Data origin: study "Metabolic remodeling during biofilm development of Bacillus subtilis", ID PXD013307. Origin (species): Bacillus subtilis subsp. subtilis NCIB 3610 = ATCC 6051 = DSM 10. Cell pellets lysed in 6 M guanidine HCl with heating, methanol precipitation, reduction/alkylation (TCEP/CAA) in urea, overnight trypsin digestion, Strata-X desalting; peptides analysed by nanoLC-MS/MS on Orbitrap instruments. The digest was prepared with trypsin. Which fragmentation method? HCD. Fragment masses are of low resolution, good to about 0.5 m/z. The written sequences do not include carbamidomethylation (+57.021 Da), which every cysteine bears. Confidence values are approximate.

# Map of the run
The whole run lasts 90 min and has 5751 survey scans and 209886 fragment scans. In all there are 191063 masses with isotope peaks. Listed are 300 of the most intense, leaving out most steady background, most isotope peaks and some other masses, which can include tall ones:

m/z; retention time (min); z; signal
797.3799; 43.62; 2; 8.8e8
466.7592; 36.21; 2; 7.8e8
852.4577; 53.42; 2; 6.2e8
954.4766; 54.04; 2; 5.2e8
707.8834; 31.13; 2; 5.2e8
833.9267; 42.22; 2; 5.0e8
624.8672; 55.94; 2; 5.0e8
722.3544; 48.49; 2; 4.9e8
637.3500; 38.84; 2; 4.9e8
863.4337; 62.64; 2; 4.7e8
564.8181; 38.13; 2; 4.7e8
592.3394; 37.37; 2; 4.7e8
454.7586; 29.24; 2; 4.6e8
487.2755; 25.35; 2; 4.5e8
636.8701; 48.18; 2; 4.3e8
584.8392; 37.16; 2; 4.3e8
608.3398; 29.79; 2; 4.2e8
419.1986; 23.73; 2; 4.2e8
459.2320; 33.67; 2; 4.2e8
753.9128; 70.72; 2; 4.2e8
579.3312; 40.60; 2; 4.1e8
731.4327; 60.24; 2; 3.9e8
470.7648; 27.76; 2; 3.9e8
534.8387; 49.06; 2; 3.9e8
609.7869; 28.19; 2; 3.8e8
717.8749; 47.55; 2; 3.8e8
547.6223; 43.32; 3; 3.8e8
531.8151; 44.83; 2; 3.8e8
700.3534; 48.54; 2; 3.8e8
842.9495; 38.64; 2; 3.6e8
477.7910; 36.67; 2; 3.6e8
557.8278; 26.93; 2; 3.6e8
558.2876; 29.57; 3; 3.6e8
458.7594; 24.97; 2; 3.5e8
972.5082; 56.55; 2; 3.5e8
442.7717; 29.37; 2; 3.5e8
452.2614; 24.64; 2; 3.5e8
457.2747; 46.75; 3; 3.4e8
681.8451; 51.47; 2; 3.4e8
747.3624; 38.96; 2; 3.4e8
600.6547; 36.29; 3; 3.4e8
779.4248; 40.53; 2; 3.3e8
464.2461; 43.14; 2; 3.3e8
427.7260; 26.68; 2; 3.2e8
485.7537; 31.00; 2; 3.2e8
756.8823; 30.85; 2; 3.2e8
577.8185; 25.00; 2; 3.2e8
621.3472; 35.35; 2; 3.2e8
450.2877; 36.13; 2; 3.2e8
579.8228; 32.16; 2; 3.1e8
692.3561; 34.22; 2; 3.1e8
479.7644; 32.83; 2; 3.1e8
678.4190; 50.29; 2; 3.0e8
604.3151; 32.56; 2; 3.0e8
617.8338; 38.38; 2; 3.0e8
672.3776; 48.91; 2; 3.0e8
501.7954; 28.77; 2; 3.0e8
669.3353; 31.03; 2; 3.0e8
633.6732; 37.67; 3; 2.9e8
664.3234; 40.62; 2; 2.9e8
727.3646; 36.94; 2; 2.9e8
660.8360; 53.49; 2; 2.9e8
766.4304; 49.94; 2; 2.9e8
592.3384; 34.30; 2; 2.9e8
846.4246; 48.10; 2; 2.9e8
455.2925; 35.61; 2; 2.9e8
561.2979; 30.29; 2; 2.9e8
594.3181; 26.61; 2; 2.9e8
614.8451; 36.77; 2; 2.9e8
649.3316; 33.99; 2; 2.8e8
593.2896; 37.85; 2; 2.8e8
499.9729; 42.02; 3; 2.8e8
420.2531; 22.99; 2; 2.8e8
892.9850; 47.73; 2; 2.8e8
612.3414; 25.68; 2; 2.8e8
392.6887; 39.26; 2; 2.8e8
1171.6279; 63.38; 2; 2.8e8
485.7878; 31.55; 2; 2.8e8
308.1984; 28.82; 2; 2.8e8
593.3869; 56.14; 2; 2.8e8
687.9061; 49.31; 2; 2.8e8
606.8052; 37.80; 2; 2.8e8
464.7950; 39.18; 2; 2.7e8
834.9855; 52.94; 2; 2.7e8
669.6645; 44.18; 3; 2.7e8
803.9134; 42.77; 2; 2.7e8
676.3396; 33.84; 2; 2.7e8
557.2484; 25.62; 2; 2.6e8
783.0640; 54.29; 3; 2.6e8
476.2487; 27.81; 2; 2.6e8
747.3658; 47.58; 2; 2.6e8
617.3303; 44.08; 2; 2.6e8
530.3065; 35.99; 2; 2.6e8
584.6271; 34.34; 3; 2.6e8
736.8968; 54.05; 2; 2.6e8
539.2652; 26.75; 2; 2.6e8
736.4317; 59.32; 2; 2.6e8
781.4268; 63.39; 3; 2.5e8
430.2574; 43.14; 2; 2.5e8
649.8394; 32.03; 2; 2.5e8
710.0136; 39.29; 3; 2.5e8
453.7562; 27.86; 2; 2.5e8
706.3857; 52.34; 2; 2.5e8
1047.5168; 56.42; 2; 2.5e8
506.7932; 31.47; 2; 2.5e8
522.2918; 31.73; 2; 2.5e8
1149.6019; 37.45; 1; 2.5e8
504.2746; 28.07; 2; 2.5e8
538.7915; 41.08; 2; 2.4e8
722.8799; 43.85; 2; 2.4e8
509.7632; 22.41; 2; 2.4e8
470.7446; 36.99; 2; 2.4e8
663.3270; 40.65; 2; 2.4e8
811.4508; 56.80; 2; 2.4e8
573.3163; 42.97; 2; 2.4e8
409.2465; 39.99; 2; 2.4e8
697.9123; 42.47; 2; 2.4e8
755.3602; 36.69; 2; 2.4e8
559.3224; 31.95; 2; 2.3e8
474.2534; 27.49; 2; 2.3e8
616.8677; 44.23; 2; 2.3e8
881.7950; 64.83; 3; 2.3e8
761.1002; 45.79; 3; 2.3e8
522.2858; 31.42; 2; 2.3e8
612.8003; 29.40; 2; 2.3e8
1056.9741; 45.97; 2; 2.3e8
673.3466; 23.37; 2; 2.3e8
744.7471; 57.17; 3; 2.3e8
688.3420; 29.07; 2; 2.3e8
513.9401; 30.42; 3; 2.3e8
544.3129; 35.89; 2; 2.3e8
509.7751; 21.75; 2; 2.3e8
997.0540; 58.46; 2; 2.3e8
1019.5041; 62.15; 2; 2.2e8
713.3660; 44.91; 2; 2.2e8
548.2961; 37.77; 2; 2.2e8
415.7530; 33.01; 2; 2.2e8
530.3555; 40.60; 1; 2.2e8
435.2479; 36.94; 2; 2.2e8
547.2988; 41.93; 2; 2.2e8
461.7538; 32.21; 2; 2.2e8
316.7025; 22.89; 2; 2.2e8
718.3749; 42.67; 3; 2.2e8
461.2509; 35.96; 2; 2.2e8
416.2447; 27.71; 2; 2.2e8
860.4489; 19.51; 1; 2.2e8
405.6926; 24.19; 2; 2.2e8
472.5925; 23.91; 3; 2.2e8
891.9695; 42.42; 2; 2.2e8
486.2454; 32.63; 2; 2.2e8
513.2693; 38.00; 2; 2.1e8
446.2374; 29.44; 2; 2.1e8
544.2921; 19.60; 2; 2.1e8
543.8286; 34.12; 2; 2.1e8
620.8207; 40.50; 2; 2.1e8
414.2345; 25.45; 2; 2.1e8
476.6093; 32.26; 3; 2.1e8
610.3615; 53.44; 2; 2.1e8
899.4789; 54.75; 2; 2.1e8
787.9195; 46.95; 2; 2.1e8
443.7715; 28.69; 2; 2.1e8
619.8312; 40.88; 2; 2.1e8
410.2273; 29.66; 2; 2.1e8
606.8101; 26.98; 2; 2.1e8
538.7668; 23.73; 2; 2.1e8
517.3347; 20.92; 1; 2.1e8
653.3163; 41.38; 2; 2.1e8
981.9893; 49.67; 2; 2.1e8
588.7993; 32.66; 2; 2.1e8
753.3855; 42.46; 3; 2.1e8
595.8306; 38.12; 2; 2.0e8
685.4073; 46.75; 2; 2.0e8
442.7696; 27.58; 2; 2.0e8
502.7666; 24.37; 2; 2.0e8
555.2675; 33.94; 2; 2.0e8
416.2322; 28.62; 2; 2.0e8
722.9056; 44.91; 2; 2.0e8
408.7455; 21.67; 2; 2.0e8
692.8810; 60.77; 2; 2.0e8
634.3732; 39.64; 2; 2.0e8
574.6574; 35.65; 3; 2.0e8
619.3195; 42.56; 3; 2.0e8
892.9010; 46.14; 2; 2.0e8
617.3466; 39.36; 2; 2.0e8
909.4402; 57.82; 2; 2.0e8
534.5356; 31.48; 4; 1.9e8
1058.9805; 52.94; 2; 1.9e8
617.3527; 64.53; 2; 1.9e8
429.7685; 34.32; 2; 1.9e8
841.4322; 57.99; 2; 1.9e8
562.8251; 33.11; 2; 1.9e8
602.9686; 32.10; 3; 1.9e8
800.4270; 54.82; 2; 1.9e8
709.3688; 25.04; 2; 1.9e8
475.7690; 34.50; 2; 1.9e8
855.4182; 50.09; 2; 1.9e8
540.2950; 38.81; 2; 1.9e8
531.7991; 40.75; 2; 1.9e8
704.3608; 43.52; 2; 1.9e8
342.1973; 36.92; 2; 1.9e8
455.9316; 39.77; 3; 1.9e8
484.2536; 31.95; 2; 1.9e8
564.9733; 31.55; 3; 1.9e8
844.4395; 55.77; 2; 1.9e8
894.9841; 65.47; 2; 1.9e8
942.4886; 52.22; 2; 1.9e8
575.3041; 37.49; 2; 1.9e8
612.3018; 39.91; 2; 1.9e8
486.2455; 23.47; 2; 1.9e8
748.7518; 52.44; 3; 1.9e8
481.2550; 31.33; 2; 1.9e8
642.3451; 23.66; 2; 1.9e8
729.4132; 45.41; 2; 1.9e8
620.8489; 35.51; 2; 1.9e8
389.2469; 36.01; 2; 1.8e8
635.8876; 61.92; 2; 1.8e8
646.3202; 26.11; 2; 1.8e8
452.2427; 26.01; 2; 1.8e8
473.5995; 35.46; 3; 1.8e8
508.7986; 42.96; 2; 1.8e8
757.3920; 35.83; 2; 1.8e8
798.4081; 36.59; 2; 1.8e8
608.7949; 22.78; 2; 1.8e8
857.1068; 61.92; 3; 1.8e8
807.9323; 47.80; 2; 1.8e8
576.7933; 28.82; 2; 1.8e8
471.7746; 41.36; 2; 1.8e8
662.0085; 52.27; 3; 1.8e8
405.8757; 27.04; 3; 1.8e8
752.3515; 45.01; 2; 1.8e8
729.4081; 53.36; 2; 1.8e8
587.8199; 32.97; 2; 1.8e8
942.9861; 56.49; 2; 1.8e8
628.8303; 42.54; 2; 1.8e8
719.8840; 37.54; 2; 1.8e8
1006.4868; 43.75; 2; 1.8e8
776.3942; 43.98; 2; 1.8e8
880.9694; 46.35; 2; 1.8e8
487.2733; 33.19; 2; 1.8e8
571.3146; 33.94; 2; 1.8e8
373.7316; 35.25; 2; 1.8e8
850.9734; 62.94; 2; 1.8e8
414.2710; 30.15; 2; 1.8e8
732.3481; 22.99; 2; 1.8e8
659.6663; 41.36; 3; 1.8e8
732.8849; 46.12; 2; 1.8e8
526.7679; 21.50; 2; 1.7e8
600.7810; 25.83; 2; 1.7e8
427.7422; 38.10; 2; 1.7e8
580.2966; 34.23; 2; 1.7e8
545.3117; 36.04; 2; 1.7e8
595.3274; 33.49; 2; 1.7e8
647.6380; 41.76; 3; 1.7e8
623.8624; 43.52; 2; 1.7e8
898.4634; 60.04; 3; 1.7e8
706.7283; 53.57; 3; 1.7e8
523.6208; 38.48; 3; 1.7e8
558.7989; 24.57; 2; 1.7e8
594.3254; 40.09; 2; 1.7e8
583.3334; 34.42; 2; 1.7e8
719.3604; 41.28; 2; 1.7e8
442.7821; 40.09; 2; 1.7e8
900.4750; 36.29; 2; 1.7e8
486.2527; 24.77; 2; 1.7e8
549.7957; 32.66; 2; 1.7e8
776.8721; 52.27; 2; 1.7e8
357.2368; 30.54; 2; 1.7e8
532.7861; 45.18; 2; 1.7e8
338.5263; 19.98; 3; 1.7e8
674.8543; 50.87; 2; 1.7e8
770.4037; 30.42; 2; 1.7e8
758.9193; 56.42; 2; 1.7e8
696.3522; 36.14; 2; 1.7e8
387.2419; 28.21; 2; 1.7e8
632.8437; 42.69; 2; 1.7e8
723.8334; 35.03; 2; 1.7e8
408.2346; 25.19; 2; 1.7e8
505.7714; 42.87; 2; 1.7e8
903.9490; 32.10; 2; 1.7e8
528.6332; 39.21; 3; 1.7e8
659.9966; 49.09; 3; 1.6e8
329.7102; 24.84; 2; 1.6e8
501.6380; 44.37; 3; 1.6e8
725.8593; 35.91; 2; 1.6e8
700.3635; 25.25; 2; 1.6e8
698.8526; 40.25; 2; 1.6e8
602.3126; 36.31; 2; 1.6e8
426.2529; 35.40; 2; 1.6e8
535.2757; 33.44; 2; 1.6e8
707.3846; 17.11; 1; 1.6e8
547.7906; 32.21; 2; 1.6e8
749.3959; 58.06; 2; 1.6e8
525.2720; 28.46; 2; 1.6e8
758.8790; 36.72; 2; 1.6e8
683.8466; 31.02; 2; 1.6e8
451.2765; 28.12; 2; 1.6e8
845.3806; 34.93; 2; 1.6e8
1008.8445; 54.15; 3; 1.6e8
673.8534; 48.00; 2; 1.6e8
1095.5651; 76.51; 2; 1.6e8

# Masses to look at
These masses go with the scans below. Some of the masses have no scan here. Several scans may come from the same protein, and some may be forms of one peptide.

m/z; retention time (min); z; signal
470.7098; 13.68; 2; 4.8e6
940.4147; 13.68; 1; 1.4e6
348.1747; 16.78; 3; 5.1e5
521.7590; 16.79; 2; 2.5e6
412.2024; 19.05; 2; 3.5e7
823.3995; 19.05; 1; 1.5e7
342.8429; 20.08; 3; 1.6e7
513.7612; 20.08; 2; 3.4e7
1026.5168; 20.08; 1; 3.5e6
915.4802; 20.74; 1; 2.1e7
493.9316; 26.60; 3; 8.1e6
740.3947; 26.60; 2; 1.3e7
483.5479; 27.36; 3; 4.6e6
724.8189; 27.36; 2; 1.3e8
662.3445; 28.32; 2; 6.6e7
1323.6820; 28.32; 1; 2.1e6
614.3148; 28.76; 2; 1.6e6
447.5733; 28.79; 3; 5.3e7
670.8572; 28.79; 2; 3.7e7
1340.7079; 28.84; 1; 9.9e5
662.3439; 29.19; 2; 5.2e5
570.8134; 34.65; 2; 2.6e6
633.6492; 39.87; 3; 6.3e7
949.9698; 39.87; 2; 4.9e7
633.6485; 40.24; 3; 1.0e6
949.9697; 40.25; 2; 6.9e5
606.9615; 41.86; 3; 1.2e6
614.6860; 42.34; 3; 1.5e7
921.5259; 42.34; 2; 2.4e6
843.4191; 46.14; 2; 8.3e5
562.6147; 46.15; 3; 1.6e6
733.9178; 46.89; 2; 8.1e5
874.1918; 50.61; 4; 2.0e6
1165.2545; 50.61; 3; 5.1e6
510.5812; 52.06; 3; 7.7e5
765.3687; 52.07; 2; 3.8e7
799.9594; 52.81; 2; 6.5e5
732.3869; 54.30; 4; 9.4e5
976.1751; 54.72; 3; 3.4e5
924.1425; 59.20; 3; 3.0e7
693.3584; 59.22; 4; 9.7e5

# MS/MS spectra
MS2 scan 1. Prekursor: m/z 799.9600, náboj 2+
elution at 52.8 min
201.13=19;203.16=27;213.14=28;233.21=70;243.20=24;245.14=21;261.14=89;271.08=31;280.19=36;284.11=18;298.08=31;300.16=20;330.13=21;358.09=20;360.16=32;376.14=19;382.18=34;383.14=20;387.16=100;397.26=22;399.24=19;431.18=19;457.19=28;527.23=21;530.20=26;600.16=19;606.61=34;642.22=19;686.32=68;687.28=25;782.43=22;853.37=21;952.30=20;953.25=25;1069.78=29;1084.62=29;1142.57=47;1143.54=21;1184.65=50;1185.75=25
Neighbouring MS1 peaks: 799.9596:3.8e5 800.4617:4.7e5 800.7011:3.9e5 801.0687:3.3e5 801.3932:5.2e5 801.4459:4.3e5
Matches:
* FLVAVRPGLMQPSLA [99%]
Protein: Alkanesulfonate monooxygenase (ssuD, P40402)
Annotated peaks: 203.16 y2 | 233.21 a2 | 243.20 b2-18 | 261.14 b2 | 360.16 b3 | 387.16 y4 | 431.18 b4 | 530.20 b5 | 686.32 b6 | 687.28 b6 M+1 | 1084.62 b10

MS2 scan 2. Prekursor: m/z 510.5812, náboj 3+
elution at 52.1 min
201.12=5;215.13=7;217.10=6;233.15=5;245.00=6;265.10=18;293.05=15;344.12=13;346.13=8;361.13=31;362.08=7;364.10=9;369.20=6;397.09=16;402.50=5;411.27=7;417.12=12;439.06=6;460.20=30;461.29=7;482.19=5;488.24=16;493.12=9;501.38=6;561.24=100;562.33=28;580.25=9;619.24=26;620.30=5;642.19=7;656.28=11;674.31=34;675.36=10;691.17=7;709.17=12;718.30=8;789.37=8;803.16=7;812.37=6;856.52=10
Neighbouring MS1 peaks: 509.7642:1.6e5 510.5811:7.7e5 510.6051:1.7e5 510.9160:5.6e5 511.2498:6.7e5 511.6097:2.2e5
Matches:
* YEATDEFLTVWR [99%]
Protein: Alkanesulfonate monooxygenase (ssuD, P40402)
Annotated peaks: 265.10 a2 | 293.05 b2 | 344.12 y2-17 | 346.13 b6-18^2 or b3-18 | 361.13 y2 | 362.08 y2 M+1 | 364.10 b3 | 411.27 y6^2 | 460.20 y3 | 461.29 y3 M+1 | 561.24 y4 | 562.33 y4 M+1 | 580.25 b5 | 619.24 y10^2 | 656.28 y5-18 | 674.31 y5 | 675.36 y5 M+1 | 691.17 b6-18 | 709.17 b6

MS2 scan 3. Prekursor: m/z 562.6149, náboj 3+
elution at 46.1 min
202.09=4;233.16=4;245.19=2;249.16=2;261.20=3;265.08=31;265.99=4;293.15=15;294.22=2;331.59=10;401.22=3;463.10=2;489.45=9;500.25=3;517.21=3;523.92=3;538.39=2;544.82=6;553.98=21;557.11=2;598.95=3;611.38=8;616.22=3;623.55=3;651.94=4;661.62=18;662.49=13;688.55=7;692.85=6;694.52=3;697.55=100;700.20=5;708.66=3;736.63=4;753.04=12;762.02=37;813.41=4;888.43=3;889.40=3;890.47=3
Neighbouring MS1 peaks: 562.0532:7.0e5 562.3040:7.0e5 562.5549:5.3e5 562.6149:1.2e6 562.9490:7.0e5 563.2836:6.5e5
Relative to scan 2, the neutral mass is about 156.10 Da heavier. The peaks in common include scan 2's b2. Moved by the same mass, divided by the ion's charge: that scan's y2 to 517.21 (y3 here), y3 to 616.22 (y4 here), y6^2 to 489.45 (y7^2 here), y10^2 to 697.55 (y11^2 here).
Matches:
* YEATDEFLTVWRR [99%]
Protein: Alkanesulfonate monooxygenase (ssuD, P40402)
Annotated peaks: 265.08 a2 | 293.15 b2 | 489.45 y7^2 | 500.25 y3-17 | 517.21 y3 | 553.98 y8^2 | 611.38 y9^2 | 616.22 y4 | 661.62 y10^2 | 697.55 y11^2 | 753.04 y12-18^2 | 762.02 y12^2

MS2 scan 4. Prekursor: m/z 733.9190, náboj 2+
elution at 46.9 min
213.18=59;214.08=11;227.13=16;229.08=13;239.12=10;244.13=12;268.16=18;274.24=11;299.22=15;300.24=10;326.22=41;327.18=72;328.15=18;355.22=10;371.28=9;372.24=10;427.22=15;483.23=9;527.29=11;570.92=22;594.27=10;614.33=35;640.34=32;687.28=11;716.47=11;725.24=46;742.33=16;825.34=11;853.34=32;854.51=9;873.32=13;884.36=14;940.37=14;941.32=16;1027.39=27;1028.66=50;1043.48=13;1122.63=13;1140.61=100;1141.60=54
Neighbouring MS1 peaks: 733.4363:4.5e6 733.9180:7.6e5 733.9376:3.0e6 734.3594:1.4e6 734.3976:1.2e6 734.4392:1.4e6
Matches:
* AVRPGLMQPSLAAR [85%]
Protein: Alkanesulfonate monooxygenase (ssuD, P40402)
Annotated peaks: 229.08 y2-17 | 299.22 a3 | 327.18 b3 | 427.22 b8^2 | 570.92 y11^2 | 594.27 b6 | 614.33 y6 | 742.33 y7 | 853.34 b8 | 854.51 b8 M+1 | 873.32 y8 | 1043.48 y10 | 1122.63 y11-18 or a11 | 1140.61 y11 | 1141.60 y11 M+1

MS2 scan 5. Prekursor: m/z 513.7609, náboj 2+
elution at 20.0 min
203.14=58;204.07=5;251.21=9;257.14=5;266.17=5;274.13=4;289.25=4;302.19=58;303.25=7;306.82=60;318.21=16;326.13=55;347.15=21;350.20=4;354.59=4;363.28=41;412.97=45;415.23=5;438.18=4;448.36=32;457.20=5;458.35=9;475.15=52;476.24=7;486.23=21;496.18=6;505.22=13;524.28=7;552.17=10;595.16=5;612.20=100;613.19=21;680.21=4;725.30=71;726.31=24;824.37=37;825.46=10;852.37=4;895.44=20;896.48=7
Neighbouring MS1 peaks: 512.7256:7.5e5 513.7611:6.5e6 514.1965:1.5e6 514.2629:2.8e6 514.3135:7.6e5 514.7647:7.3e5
Matches:
* MAVLHQGDR [99%]
Protein: Alkanesulfonate monooxygenase (ssuD, P40402)
Annotated peaks: 203.14 b2 | 274.13 a3 | 302.19 b3 | 306.82 y5^2 | 347.15 y3 | 363.28 y6^2 | 412.97 y7^2 | 415.23 b4 | 448.36 y8^2 | 457.20 y4-18 | 475.15 y4 | 476.24 y4 M+1 | 524.28 a5 | 552.17 b5 | 595.16 y5-17 | 612.20 y5 | 613.19 y5 M+1 | 680.21 b6 | 725.30 y6 | 726.31 y6 M+1 | 824.37 y7 | 825.46 y7 M+1 | 852.37 b8 | 895.44 y8 | 896.48 y8 M+1

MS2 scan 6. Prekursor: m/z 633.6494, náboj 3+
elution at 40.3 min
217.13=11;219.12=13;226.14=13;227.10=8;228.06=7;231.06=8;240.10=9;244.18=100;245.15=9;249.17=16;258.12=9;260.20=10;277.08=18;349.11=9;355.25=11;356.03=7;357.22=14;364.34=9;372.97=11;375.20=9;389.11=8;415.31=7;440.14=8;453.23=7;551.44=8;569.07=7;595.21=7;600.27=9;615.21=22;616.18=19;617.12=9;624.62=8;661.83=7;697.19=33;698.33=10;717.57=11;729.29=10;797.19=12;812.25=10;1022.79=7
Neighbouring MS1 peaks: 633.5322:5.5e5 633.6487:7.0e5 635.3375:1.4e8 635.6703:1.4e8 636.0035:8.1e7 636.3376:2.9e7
Matches:
* HTDVYLTWGEPPEQVK [90%]
Protein: Alkanesulfonate monooxygenase (ssuD, P40402)
Annotated peaks: 349.11 y6^2 | 357.22 y3-17 | 453.23 b4 | 600.27 y5 | 697.19 y6 | 698.33 y6 M+1 | 729.29 b6 | 812.25 b7-18

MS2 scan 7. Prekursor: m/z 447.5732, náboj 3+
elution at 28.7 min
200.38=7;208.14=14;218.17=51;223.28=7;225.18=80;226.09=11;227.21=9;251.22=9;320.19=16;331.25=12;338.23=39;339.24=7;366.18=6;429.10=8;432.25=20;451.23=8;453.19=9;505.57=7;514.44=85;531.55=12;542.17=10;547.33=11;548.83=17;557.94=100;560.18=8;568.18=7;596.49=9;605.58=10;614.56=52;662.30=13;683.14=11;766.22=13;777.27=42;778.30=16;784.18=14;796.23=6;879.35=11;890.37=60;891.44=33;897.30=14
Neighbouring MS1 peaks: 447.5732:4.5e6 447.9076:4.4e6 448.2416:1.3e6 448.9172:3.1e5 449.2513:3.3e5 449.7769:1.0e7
Matches:
* LISHLDDDTIAK [99%]
Protein: Alkanesulfonate monooxygenase (ssuD, P40402)
Annotated peaks: 218.17 y2 | 331.25 y3 | 432.25 y4 | 451.23 b4 | 514.44 y9^2 | 547.33 y5 | 548.83 y10-18^2 | 557.94 y10^2 | 614.56 y11^2 | 662.30 y6 | 777.27 y7 | 778.30 y7 M+1 | 890.37 y8 | 891.44 y8 M+1

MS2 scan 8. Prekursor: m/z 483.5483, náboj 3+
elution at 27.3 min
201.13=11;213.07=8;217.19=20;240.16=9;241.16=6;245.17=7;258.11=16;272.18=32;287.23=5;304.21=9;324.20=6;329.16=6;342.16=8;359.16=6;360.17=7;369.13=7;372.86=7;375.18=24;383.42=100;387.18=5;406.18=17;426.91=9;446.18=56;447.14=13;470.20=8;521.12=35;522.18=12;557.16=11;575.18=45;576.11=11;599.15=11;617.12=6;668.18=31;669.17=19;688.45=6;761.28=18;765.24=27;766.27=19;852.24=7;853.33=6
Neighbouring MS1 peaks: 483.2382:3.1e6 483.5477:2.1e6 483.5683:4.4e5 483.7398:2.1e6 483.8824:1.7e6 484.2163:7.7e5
Matches:
* ETEQEAWEAAER [99%]
Protein: Alkanesulfonate monooxygenase (ssuD, P40402)
Annotated peaks: 213.07 b2-18 | 304.21 y2 | 342.16 b3-18 | 360.17 b3 | 375.18 y3 | 446.18 y4 | 447.14 y4 M+1 | 470.20 b4-18 | 557.16 y5-18 | 575.18 y5 | 576.11 y5 M+1 | 599.15 b5-18 | 617.12 b5 | 761.28 y6

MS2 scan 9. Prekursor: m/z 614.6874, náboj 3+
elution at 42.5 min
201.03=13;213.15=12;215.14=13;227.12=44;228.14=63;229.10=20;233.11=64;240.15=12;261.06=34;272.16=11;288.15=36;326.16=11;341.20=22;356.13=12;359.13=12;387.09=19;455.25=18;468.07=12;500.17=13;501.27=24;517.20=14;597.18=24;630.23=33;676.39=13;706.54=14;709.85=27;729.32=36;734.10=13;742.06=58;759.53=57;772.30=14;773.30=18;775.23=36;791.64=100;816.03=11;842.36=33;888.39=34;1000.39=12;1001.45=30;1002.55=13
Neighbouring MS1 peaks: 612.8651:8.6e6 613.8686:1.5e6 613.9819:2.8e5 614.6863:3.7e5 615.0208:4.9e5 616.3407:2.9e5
Matches:
* FLVAVRPGLM(+15.99)QPSLAAR [90%]
Protein: Alkanesulfonate monooxygenase (ssuD, P40402)
Annotated peaks: 228.14 y2-18 | 233.11 a2 | 261.06 b2 | 500.17 y5-17 | 517.20 y5 | 597.18 y6-17 | 706.54 y13^2 | 742.06 y14^2 | 791.64 y15^2

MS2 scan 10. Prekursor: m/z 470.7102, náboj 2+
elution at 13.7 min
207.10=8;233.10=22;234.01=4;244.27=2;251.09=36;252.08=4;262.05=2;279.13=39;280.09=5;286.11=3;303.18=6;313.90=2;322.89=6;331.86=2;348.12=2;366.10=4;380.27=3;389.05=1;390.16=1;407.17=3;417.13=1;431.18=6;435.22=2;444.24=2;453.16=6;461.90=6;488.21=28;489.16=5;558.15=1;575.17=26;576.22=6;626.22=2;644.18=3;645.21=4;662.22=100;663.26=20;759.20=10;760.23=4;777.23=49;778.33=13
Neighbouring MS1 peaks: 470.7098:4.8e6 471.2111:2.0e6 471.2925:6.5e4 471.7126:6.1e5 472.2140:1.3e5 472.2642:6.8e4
Matches:
* YDSSGQQR [99%]
Protein: Alkanesulfonate monooxygenase (ssuD, P40402)
Annotated peaks: 251.09 a2 | 279.13 b2 | 286.11 y2-17 | 303.18 y2 | 348.12 b3-18 | 366.10 b3 | 431.18 y3 | 453.16 b4 | 488.21 y4 | 489.16 y4 M+1 | 575.17 y5 | 576.22 y5 M+1 | 644.18 y6-18 | 645.21 y6-17 | 662.22 y6 | 663.26 y6 M+1 | 759.20 y7-18 | 777.23 y7 | 778.33 y7 M+1

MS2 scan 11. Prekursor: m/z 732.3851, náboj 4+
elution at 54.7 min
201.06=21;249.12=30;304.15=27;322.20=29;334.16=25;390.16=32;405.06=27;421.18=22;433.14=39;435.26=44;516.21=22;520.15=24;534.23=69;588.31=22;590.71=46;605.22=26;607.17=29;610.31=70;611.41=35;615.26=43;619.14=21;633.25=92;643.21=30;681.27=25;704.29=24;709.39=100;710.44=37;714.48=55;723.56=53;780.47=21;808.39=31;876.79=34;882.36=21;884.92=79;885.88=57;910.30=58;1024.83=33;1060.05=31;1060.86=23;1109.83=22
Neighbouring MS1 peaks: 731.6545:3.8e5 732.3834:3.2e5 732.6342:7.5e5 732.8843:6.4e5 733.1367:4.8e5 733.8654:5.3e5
Matches:
* RLLINVVAGGDPYELAGDGLFISHDER [75%]
Protein: Alkanesulfonate monooxygenase (ssuD, P40402), if the peptide is right
Annotated peaks: 304.15 y2 | 322.20 y5^2 | 405.06 b7^2 | 520.15 y14^3 | 607.17 y16^3 | 610.31 b5 | 611.41 b5 M+1 | 643.21 y5 | 709.39 b6 | 710.44 b6 M+1 | 808.39 b7 | 910.30 y16^2 | 1024.83 y19^2 | 1060.05 y20^2 | 1109.83 y21^2

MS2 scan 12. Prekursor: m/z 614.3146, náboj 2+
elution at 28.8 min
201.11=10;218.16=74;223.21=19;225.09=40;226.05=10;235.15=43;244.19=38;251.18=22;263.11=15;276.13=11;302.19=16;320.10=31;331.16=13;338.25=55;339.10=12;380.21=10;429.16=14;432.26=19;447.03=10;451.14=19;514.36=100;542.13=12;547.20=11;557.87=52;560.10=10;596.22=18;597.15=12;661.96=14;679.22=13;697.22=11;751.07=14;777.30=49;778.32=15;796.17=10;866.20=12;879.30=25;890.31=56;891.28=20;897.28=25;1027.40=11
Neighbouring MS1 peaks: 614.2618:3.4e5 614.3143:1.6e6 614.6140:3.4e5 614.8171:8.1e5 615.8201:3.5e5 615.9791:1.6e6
Relative to scan 7, this peptide measures about 113.08 Da lighter. Recurring here: that scan's y2, y3, y4, y5, y7, y8, y9^2 and y10^2. Moved by the same mass: scan 7's b4 to 338.25 (b3 here).
Matches:
* ISHLDDDTIAK [99%]
Protein: Alkanesulfonate monooxygenase (ssuD, P40402)
Annotated peaks: 201.11 b2 | 218.16 y2 | 320.10 b3-18 | 331.16 y3 | 338.25 b3 | 432.26 y4 | 451.14 b4 | 514.36 y9^2 | 547.20 y5 | 557.87 y10^2 | 777.30 y7 | 796.17 b7 | 879.30 b8-18 | 890.31 y8 | 891.28 y8 M+1 | 897.28 b8 | 1027.40 y9

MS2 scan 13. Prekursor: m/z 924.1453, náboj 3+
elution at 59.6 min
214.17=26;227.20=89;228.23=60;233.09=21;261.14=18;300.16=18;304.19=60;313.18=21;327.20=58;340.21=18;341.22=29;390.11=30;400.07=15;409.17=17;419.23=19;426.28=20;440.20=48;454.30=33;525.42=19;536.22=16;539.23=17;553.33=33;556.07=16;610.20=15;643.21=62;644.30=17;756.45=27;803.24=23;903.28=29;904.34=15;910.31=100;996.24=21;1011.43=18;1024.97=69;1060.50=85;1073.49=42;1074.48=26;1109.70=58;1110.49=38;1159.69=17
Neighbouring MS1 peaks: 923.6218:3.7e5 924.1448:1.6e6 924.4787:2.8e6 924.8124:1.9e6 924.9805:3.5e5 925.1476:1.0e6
Matches:
* LLINVVAGGDPYELAGDGLFISHDER [99%]
Protein: Alkanesulfonate monooxygenase (ssuD, P40402)
Annotated peaks: 227.20 b2 | 304.19 y2 | 340.21 b3 | 419.23 y3 | 426.28 a4 | 454.30 b4 | 525.42 b11^2 or a5 | 539.23 y4-17 | 553.33 b5 | 643.21 y5 | 644.30 y5 M+1 | 756.45 y6 | 903.28 y7 | 904.34 y7 M+1 | 910.31 y16^2 | 996.24 y18^2 | 1024.97 y19^2 | 1073.49 y9 | 1074.48 y9 M+1 | 1109.70 y21^2

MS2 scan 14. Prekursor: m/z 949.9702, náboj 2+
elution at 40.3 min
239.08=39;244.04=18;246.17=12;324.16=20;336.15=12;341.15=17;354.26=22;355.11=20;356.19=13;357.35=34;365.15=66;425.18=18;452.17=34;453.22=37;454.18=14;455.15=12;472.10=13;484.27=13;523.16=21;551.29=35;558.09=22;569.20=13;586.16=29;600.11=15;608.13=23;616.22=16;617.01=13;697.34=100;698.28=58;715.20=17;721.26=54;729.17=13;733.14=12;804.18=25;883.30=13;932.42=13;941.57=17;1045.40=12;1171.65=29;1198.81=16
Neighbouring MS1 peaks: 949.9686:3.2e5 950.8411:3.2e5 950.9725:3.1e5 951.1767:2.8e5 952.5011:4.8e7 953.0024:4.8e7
Matches:
* HTDVYLTWGEPPEQVK [99%]
Protein: Alkanesulfonate monooxygenase (ssuD, P40402)
Annotated peaks: 239.08 b2 | 246.17 y2 | 336.15 b3-18 | 425.18 a4 | 453.22 b4 | 454.18 b4 M+1 | 616.22 b5 | 697.34 y6 | 698.28 y6 M+1 | 883.30 y8

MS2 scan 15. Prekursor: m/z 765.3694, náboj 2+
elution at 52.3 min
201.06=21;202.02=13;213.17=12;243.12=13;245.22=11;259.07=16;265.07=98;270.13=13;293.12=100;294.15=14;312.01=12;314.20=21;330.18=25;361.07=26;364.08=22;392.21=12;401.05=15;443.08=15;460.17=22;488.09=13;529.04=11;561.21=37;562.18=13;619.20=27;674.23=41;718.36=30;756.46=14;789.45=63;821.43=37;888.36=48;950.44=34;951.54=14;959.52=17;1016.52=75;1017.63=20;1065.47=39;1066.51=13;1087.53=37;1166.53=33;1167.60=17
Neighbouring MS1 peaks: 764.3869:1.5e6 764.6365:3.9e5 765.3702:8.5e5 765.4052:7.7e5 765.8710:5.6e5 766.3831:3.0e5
Same neutral mass as scan 2, at another charge and at about the same time. Shared peaks include scan 2's b2, b3, y2, y3, y4, y5 and y10^2.
Matches:
* YEATDEFLTVWR [99%]
Protein: Alkanesulfonate monooxygenase (ssuD, P40402)
Annotated peaks: 265.07 a2 | 293.12 b2 | 361.07 y2 | 364.08 b3 | 443.08 y3-17 | 460.17 y3 | 561.21 y4 | 619.20 y10^2 | 674.23 y5 | 756.46 p-18^2 | 821.43 y6 | 950.44 y7 | 951.54 y7 M+1 | 1065.47 y8 | 1066.51 y8 M+1 | 1166.53 y9 | 1167.60 y9 M+1

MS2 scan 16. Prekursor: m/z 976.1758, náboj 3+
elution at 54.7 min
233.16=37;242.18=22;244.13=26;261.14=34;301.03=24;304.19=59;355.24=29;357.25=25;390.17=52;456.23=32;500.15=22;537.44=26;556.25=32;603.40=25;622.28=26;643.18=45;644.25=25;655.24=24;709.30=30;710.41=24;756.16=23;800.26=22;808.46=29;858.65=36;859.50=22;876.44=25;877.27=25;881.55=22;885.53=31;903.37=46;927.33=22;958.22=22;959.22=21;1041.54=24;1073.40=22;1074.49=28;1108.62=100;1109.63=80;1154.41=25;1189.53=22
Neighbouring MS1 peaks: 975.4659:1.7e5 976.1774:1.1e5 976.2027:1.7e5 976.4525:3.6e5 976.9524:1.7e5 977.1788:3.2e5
Compared with scan 13, this peptide measures about 156.09 Da heavier. Recurring here: that scan's y2, y5, y6, y7 and y9. Moved by the same mass: that scan's b5 to 709.30 (b6 here).
Matches:
* RLLINVVAGGDPYELAGDGLFISHDER [90%]
Protein: Alkanesulfonate monooxygenase (ssuD, P40402)
Annotated peaks: 242.18 a2 | 304.19 y2 | 355.24 a3 or b6^2 | 537.44 y9^2 | 556.25 y4 | 603.40 b12^2 | 643.18 y5 | 644.25 y5 M+1 | 709.30 b6 | 756.16 y6 | 808.46 b7 | 903.37 y7 | 927.33 b18^2 | 1073.40 y9 | 1108.62 b11

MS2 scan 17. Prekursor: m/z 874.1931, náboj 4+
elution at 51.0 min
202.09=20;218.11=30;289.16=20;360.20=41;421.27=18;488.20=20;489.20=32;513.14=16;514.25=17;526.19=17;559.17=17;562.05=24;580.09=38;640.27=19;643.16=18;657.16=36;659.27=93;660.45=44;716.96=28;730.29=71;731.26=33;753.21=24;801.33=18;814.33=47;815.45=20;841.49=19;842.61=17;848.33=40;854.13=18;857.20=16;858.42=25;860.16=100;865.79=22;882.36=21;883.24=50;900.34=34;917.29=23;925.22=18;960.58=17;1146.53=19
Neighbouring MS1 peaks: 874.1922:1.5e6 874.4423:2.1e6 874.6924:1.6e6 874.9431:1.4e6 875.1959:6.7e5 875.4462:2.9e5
Matches:
* VENSNLLFPPQQEPHPPIYFGGSSQAGIEAAAK [90%]
Protein: Alkanesulfonate monooxygenase (ssuD, P40402)
Annotated peaks: 218.11 y2 | 289.16 y3 | 360.20 y4 | 489.20 y5 | 526.19 b5-18 | 640.27 b6-17 | 657.16 b6 | 659.27 y7 | 660.45 y7 M+1 | 730.29 y8 | 731.26 y8 M+1 | 858.42 y9 | 865.79 b15^2 | 882.36 y18^2 | 900.34 b8-17 | 917.29 b8 | 1146.53 y13

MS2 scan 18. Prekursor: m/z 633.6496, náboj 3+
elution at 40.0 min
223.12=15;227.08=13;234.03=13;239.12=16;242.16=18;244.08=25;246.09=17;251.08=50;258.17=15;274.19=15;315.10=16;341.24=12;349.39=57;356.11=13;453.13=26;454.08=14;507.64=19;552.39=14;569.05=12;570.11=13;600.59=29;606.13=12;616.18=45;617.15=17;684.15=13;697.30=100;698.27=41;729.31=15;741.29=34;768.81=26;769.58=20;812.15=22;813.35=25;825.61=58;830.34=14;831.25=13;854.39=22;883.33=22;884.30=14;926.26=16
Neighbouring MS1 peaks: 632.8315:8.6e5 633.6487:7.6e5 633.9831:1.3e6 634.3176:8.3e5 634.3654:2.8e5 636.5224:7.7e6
The same precursor as scan 6 and at about the same time. Recurring here: that scan's b4, b6, y6 and y6^2.
Matches:
* HTDVYLTWGEPPEQVK [99%]
Protein: Alkanesulfonate monooxygenase (ssuD, P40402)
Annotated peaks: 227.08 b4^2 | 239.12 b2 | 246.09 y2 | 349.39 y6^2 | 356.11 y3-18 | 453.13 b4 | 616.18 b5 | 617.15 b5 M+1 | 697.30 y6 | 698.27 y6 M+1 | 729.31 b6 | 830.34 b7 | 883.33 y8 | 884.30 y8 M+1

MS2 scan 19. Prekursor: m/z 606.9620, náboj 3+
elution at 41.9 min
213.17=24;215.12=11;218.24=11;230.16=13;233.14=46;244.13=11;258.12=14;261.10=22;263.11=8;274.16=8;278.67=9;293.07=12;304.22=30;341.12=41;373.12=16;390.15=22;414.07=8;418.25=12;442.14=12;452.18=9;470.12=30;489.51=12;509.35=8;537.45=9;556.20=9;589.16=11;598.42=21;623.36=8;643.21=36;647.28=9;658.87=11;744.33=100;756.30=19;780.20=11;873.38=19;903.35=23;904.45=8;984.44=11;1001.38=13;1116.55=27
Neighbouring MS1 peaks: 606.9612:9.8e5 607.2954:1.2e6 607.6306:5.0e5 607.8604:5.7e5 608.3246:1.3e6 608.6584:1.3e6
Against scan 13, this peptide measures about 951.55 Da lighter. Shared peaks include that scan's y2, y5, y6 and y7.
Matches:
* PYELAGDGLFISHDER [99%]
Protein: Alkanesulfonate monooxygenase (ssuD, P40402)
Annotated peaks: 233.14 a2 | 261.10 b2 | 304.22 y2 | 390.15 b3 | 452.18 y7^2 | 537.45 y9^2 | 556.20 y4 | 623.36 y11^2 or b12-18^2 | 643.21 y5 | 658.87 y12^2 | 756.30 y6 | 780.20 y14^2 | 903.35 y7 | 904.45 y7 M+1

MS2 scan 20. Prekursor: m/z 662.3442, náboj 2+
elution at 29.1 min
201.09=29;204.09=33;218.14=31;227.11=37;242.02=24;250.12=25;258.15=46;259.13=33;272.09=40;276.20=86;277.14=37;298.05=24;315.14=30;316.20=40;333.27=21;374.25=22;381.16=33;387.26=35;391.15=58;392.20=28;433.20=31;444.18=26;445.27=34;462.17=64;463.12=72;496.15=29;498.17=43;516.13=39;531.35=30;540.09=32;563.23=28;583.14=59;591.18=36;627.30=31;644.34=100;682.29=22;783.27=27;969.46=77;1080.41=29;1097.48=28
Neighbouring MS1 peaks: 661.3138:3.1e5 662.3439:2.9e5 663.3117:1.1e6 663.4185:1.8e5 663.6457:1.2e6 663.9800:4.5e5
Matches:
* LLQGETVSYEGK [99%]
Protein: Alkanesulfonate monooxygenase (ssuD, P40402)
Annotated peaks: 204.09 y2 | 227.11 b2 | 315.14 y3-18 | 333.27 y3 | 496.15 y4 | 583.14 y5 | 682.29 y6 | 783.27 y7 | 969.46 y9 | 1080.41 y10-17 | 1097.48 y10

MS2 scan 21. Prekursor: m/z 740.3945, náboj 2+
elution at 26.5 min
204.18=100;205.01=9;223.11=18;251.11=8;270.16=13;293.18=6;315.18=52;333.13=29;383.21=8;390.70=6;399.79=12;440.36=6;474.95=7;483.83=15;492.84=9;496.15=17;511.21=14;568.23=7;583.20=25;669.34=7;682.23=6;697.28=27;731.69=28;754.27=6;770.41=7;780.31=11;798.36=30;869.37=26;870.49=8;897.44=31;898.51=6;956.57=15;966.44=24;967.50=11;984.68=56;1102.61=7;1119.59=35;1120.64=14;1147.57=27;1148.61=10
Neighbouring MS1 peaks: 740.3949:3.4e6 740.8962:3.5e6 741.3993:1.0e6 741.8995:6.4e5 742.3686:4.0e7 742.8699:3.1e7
Against scan 20, this peptide measures about 156.10 Da heavier. The peaks in common include that scan's y2, y3, y4, y5 and y6. Shifted by that mass: scan 20's b2 to 383.21 (b3 here).
Matches:
* RLLQGETVSYEGK [99%]
Protein: Alkanesulfonate monooxygenase (ssuD, P40402)
Annotated peaks: 204.18 y2 | 270.16 b2 | 333.13 y3 | 383.21 b3 | 390.70 b7-18^2 | 399.79 b7^2 | 492.84 b9^2 | 496.15 y4 | 511.21 b4 | 568.23 b5 | 583.20 y5 | 669.34 a6 | 682.23 y6 | 697.28 b6 | 770.41 a7 | 780.31 b7-18 | 798.36 b7 | 897.44 b8 | 898.51 b8 M+1 | 966.44 b9-18 | 984.68 b9 | 1119.59 a10 | 1147.57 b10 | 1148.61 b10 M+1

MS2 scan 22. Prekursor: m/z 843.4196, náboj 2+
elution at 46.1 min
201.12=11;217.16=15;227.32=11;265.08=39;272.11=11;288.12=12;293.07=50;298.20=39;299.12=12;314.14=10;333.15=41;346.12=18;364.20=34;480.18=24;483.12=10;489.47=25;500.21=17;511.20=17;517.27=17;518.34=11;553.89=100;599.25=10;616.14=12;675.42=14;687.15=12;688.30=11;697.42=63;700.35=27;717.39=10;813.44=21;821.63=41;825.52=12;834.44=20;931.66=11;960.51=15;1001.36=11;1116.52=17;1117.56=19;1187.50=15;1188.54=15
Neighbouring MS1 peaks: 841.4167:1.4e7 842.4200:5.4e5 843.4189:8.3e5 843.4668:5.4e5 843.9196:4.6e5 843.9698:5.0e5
The same neutral mass as scan 3, at another charge and at about the same time. Shared peaks include that scan's b2, y3, y4, y7^2, y8^2 and y11^2.
Matches:
* YEATDEFLTVWRR [99%]
Protein: Alkanesulfonate monooxygenase (ssuD, P40402)
Annotated peaks: 265.08 a2 | 293.07 b2 | 314.14 y2-17 | 346.12 b3-18 | 364.20 b3 | 489.47 y7^2 | 500.21 y3-17 | 517.27 y3 | 553.89 y8^2 | 599.25 y4-17 | 616.14 y4 | 697.42 y11^2 | 700.35 y5-17 | 717.39 y5 | 813.44 y6-17 | 834.44 p-18^2 | 960.51 y7-17

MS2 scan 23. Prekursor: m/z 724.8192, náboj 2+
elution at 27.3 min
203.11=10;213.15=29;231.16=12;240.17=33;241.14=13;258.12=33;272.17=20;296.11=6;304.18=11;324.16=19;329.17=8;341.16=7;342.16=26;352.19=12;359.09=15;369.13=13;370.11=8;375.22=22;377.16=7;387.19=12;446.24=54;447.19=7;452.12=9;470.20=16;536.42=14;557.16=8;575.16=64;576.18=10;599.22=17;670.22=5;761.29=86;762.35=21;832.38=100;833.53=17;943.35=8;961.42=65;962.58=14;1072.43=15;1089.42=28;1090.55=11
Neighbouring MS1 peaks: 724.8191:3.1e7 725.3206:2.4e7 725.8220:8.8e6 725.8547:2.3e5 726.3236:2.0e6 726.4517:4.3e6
Same neutral mass as scan 8, at another charge and at about the same time. Recurring here: scan 8's y2, y3, y4, y5 and y6.
Matches:
* ETEQEAWEAAER [99%]
Protein: Alkanesulfonate monooxygenase (ssuD, P40402)
Annotated peaks: 203.11 a2 | 213.15 b2-18 | 231.16 b2 | 304.18 y2 | 342.16 b3-18 | 375.22 y3 | 446.24 y4 | 447.19 y4 M+1 | 470.20 b4-18 | 536.42 y9-18^2 | 557.16 y5-18 | 575.16 y5 | 576.18 y5 M+1 | 599.22 b5-18 | 670.22 b6-18 | 761.29 y6 | 762.35 y6 M+1 | 832.38 y7 | 833.53 y7 M+1 | 943.35 y8-18 | 961.42 y8 | 962.58 y8 M+1 | 1072.43 y9-17 | 1089.42 y9 | 1090.55 y9 M+1

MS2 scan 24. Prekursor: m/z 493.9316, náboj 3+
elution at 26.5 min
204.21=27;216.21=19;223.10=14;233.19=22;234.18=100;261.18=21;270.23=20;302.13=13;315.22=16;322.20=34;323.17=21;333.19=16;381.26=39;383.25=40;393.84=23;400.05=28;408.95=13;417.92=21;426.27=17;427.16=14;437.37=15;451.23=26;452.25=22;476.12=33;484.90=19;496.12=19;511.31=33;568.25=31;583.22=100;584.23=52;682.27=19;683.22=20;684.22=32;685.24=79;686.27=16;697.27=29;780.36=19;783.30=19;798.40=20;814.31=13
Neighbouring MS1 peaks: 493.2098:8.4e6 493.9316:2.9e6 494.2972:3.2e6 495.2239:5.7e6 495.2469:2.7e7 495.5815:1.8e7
Same neutral mass as scan 21, in a different charge state and at about the same time. Shared peaks include that scan's b5, b6, b7, y2, y3, y4, y5 and y6.
Matches:
* RLLQGETVSYEGK [99%]
Protein: Alkanesulfonate monooxygenase (ssuD, P40402)
Annotated peaks: 204.21 y2 | 270.23 b2 | 333.19 y3 | 383.25 b3 | 496.12 y4 | 511.31 b4 | 568.25 b5 | 583.22 y5 | 682.27 y6 | 697.27 b6 | 780.36 b7-18 | 783.30 y7 | 798.40 b7

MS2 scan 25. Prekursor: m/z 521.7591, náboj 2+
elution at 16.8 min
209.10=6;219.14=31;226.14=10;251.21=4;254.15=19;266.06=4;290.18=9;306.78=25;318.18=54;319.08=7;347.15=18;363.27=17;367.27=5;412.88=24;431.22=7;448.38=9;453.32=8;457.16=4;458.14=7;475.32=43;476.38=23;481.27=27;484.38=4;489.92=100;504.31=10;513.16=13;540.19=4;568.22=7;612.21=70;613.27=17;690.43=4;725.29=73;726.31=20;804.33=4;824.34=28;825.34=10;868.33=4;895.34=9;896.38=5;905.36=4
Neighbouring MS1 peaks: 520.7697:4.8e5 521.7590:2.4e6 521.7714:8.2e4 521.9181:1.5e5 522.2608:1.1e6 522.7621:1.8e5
Relative to scan 5, this peptide measures about 16.00 Da heavier. Shared peaks include that scan's y5, y5^2, y6, y6^2, y7, y7^2, y8 and y8^2. Shifted by that mass: that scan's b2 to 219.14, b3 to 318.18, b4 to 431.22, b5 to 568.22, b8 to 868.33.
Matches:
* M(+15.99)AVLHQGDR [99%]
Protein: Alkanesulfonate monooxygenase (ssuD, P40402)
Annotated peaks: 219.14 b2 | 290.18 y2 or a3 | 306.78 y5^2 | 318.18 b3 | 347.15 y3 | 363.27 y6^2 | 412.88 y7^2 | 431.22 b4 | 448.38 y8^2 | 457.16 y4-18 | 458.14 y4-17 | 475.32 y4 | 540.19 a5 | 568.22 b5 | 612.21 y5 | 613.27 y5 M+1 | 725.29 y6 | 726.31 y6 M+1 | 824.34 y7 | 825.34 y7 M+1 | 868.33 b8 | 895.34 y8 | 896.38 y8 M+1

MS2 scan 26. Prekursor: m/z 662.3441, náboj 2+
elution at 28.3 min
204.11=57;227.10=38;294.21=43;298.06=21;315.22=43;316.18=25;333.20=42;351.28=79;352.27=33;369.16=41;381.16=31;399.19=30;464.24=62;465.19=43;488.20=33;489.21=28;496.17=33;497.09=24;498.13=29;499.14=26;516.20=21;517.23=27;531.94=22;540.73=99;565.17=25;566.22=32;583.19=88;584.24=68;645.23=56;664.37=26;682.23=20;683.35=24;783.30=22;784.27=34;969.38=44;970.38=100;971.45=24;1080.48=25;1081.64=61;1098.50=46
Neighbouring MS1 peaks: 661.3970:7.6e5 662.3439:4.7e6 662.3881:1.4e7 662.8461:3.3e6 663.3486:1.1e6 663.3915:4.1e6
Same precursor as scan 20. Shared peaks include scan 20's b2, y2, y3, y4, y5, y6, y7 and y9.
Matches:
* LLQGETVSYEGK [99%]
Protein: Alkanesulfonate monooxygenase (ssuD, P40402)
Annotated peaks: 204.11 y2 | 227.10 b2 | 333.20 y3 | 496.17 y4 | 565.17 y5-18 | 583.19 y5 | 682.23 y6 | 783.30 y7 | 969.38 y9 | 1080.48 y10-17

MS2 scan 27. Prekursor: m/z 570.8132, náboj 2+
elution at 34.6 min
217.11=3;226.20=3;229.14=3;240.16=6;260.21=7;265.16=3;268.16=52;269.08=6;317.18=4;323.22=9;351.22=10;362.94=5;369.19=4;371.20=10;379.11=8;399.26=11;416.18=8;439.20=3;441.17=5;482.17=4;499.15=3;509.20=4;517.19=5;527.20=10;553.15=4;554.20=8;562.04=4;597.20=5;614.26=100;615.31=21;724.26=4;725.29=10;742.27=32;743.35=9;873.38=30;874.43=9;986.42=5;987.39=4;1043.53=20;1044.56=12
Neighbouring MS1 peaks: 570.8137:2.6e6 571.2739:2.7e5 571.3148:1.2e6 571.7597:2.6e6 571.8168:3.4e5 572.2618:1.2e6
Relative to scan 4, this peptide measures about 326.21 Da lighter. Recurring here: that scan's y6, y7, y8 and y10. Shifted by that mass: scan 4's b6 to 268.16 (b3 here), b8 to 527.20 (b5 here).
Matches:
* PGLMQPSLAAR [99%]
Protein: Alkanesulfonate monooxygenase (ssuD, P40402)
Annotated peaks: 229.14 y2-17 | 240.16 a3 | 268.16 b3 | 317.18 y3 | 371.20 a4 | 399.26 b4 | 509.20 b5-18 | 517.19 y5 | 527.20 b5 | 597.20 y6-17 | 614.26 y6 | 615.31 y6 M+1 | 724.26 y7-18 | 725.29 y7-17 | 742.27 y7 | 743.35 y7 M+1 | 873.38 y8 | 874.43 y8 M+1 | 986.42 y9 | 987.39 y9 M+1 | 1043.53 y10 | 1044.56 y10 M+1

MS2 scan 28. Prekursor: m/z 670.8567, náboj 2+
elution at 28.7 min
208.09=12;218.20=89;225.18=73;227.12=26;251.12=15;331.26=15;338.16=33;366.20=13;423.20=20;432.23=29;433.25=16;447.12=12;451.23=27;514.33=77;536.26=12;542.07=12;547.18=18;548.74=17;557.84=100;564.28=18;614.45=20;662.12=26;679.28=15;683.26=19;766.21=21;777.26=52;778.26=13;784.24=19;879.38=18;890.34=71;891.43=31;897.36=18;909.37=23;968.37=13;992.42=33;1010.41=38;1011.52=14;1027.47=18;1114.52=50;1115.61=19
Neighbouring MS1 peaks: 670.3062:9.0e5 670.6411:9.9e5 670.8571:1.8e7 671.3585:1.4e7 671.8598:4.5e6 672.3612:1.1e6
The same neutral mass as scan 7, at another charge and at about the same time. Shared peaks include that scan's y3, y4, y5, y7, y8, y9^2, y10^2 and y11^2.
Matches:
* LISHLDDDTIAK [99%]
Protein: Alkanesulfonate monooxygenase (ssuD, P40402)
Annotated peaks: 218.20 y2 | 227.12 b2 | 331.26 y3 | 423.20 a4 | 432.23 y4 | 451.23 b4 | 514.33 y9^2 | 536.26 a5 | 547.18 y5 | 548.74 y10-18^2 | 557.84 y10^2 | 564.28 b5 | 614.45 y11^2 | 679.28 b6 | 777.26 y7 | 778.26 y7 M+1 | 890.34 y8 | 891.43 y8 M+1 | 909.37 b8 | 992.42 b9-18 | 1010.41 b9 | 1011.52 b9 M+1 | 1027.47 y9 | 1114.52 y10 | 1115.61 y10 M+1

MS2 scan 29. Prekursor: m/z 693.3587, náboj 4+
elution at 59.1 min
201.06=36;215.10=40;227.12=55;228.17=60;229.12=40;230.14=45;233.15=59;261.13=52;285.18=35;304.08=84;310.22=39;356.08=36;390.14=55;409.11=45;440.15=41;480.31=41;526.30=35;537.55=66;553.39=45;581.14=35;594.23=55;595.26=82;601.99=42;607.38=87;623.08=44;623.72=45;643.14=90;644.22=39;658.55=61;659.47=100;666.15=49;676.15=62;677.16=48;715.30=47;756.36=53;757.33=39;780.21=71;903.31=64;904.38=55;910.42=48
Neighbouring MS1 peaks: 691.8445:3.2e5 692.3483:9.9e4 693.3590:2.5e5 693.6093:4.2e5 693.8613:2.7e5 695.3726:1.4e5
Same neutral mass as scan 13, in a different charge state and at about the same time. The peaks in common include that scan's b2, b5, y2, y5, y6, y7 and y16^2.
Matches:
* LLINVVAGGDPYELAGDGLFISHDER [99%]
Protein: Alkanesulfonate monooxygenase (ssuD, P40402)
Annotated peaks: 227.12 b2 | 304.08 y2 | 553.39 b5 | 643.14 y5 | 644.22 y5 M+1 | 715.30 y13^2 | 756.36 y6 | 780.21 y14^2 or b8 | 903.31 y7 | 910.42 y16^2

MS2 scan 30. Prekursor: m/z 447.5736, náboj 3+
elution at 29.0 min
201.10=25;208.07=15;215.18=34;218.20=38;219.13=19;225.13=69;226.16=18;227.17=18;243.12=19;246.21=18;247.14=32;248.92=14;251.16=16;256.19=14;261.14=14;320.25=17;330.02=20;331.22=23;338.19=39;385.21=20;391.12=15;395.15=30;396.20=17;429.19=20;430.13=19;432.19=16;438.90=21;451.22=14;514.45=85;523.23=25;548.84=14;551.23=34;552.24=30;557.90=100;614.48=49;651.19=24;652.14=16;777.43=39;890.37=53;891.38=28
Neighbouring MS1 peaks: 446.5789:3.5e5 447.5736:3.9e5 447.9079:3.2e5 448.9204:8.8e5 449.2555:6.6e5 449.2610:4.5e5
The same neutral mass as scan 28, in a different charge state and at about the same time. The peaks in common include that scan's y2, y3, y4, y7, y8, y9^2, y10^2 and y11^2.
Matches:
* LISHLDDDTIAK [99%]
Protein: Alkanesulfonate monooxygenase (ssuD, P40402)
Annotated peaks: 201.10 y2-17 | 218.20 y2 | 331.22 y3 | 432.19 y4 | 451.22 b4 | 514.45 y9^2 | 557.90 y10^2 | 614.48 y11^2 | 777.43 y7 | 890.37 y8 | 891.38 y8 M+1

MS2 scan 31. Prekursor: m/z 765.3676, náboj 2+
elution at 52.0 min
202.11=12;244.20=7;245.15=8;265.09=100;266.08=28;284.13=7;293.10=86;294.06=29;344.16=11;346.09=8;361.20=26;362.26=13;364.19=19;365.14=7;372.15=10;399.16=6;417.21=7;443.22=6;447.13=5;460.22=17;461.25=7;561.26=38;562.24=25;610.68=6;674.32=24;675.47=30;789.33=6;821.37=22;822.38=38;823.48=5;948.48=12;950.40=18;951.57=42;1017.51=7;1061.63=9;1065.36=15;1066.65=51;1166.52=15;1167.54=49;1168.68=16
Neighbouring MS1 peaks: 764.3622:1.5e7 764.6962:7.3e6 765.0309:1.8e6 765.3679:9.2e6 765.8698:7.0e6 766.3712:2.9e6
Same neutral mass as scan 2, in a different charge state and at about the same time. Recurring here: that scan's b2, b3, y2, y3, y4 and y5.
Matches:
* YEATDEFLTVWR [99%]
Protein: Alkanesulfonate monooxygenase (ssuD, P40402)
Annotated peaks: 265.09 a2 | 293.10 b2 | 344.16 y2-17 | 346.09 b3-18 | 361.20 y2 | 364.19 b3 | 443.22 y3-17 | 447.13 b4-18 | 460.22 y3 | 561.26 y4 | 674.32 y5 | 821.37 y6 | 950.40 y7 | 1065.36 y8 | 1166.52 y9

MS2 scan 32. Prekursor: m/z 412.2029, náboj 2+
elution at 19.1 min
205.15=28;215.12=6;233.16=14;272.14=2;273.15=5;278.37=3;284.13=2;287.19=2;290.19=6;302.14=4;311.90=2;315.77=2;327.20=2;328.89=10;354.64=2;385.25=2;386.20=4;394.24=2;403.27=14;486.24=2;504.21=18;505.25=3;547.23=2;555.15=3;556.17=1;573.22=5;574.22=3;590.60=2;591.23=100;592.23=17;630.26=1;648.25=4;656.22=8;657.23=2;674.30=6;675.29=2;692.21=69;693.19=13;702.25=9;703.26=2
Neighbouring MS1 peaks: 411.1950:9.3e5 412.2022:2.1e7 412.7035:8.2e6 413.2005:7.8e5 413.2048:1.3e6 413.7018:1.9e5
Matches:
* MTSTLDR [99%]
Protein: Alkanesulfonate monooxygenase (ssuD, P40402)
Annotated peaks: 205.15 a2 | 215.12 b2-18 | 233.16 b2 | 272.14 y2-18 | 273.15 y2-17 | 290.19 y2 | 302.14 b3-18 | 386.20 y3-17 | 504.21 y4 | 505.25 y4 M+1 | 573.22 y5-18 | 591.23 y5 | 592.23 y5 M+1 | 674.30 y6-18 | 692.21 y6 | 693.19 y6 M+1

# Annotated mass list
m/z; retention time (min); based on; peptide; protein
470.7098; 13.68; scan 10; YDSSGQQR; ssuD
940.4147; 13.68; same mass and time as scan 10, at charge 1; YDSSGQQR; ssuD
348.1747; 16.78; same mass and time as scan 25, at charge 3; M(+15.99)AVLHQGDR; ssuD
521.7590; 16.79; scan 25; M(+15.99)AVLHQGDR; ssuD
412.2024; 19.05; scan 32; MTSTLDR; ssuD
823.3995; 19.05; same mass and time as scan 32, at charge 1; MTSTLDR; ssuD
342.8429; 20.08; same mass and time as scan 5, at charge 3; MAVLHQGDR; ssuD
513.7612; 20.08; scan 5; MAVLHQGDR; ssuD
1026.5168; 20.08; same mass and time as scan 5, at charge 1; MAVLHQGDR; ssuD
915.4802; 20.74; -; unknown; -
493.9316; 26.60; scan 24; RLLQGETVSYEGK; ssuD
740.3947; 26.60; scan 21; RLLQGETVSYEGK; ssuD
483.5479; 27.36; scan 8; ETEQEAWEAAER; ssuD
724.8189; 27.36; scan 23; ETEQEAWEAAER; ssuD
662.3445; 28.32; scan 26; LLQGETVSYEGK; ssuD
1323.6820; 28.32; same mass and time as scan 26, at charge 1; LLQGETVSYEGK; ssuD
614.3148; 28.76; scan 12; ISHLDDDTIAK; ssuD
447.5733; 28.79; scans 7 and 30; LISHLDDDTIAK; ssuD
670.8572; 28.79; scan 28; LISHLDDDTIAK; ssuD
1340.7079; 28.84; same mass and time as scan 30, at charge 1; LISHLDDDTIAK; ssuD
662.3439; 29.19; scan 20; LLQGETVSYEGK; ssuD
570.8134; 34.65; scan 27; PGLMQPSLAAR; ssuD
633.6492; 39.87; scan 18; HTDVYLTWGEPPEQVK; ssuD
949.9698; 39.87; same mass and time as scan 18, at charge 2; HTDVYLTWGEPPEQVK; ssuD
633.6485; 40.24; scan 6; HTDVYLTWGEPPEQVK; ssuD
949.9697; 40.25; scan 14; HTDVYLTWGEPPEQVK; ssuD
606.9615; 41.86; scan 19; PYELAGDGLFISHDER; ssuD
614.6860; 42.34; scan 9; FLVAVRPGLM(+15.99)QPSLAAR; ssuD
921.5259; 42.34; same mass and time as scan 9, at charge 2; FLVAVRPGLM(+15.99)QPSLAAR; ssuD
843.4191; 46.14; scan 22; YEATDEFLTVWRR; ssuD
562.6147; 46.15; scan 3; YEATDEFLTVWRR; ssuD
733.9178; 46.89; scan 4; AVRPGLMQPSLAAR; ssuD
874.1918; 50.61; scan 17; VENSNLLFPPQQEPHPPIYFGGSSQAGIEAAAK; ssuD
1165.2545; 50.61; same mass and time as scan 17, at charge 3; VENSNLLFPPQQEPHPPIYFGGSSQAGIEAAAK; ssuD
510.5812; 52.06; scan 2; YEATDEFLTVWR; ssuD
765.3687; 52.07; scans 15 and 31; YEATDEFLTVWR; ssuD
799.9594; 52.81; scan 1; FLVAVRPGLMQPSLA; ssuD
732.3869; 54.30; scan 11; RLLINVVAGGDPYELAGDGLFISHDER (uncertain); ssuD, if the peptide is right
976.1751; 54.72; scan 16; RLLINVVAGGDPYELAGDGLFISHDER; ssuD
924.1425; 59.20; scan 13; LLINVVAGGDPYELAGDGLFISHDER; ssuD
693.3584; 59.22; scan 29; LLINVVAGGDPYELAGDGLFISHDER; ssuD

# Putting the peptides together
- Scans 1, 2, 3, 4, 5, 6, 7, 8, 9, 10, 12, 13, 14, 15, 16, 17, 18, 19, 20, 21, 22, 23, 24, 25, 26, 27, 28, 29, 30, 31 and 32: 19 peptides of Alkanesulfonate monooxygenase (ssuD, P40402). These scans cover residues 72-95, 100-151, 155-203, 232-255 and 263-279 of its 376 residues. Scan 11 may belong here too.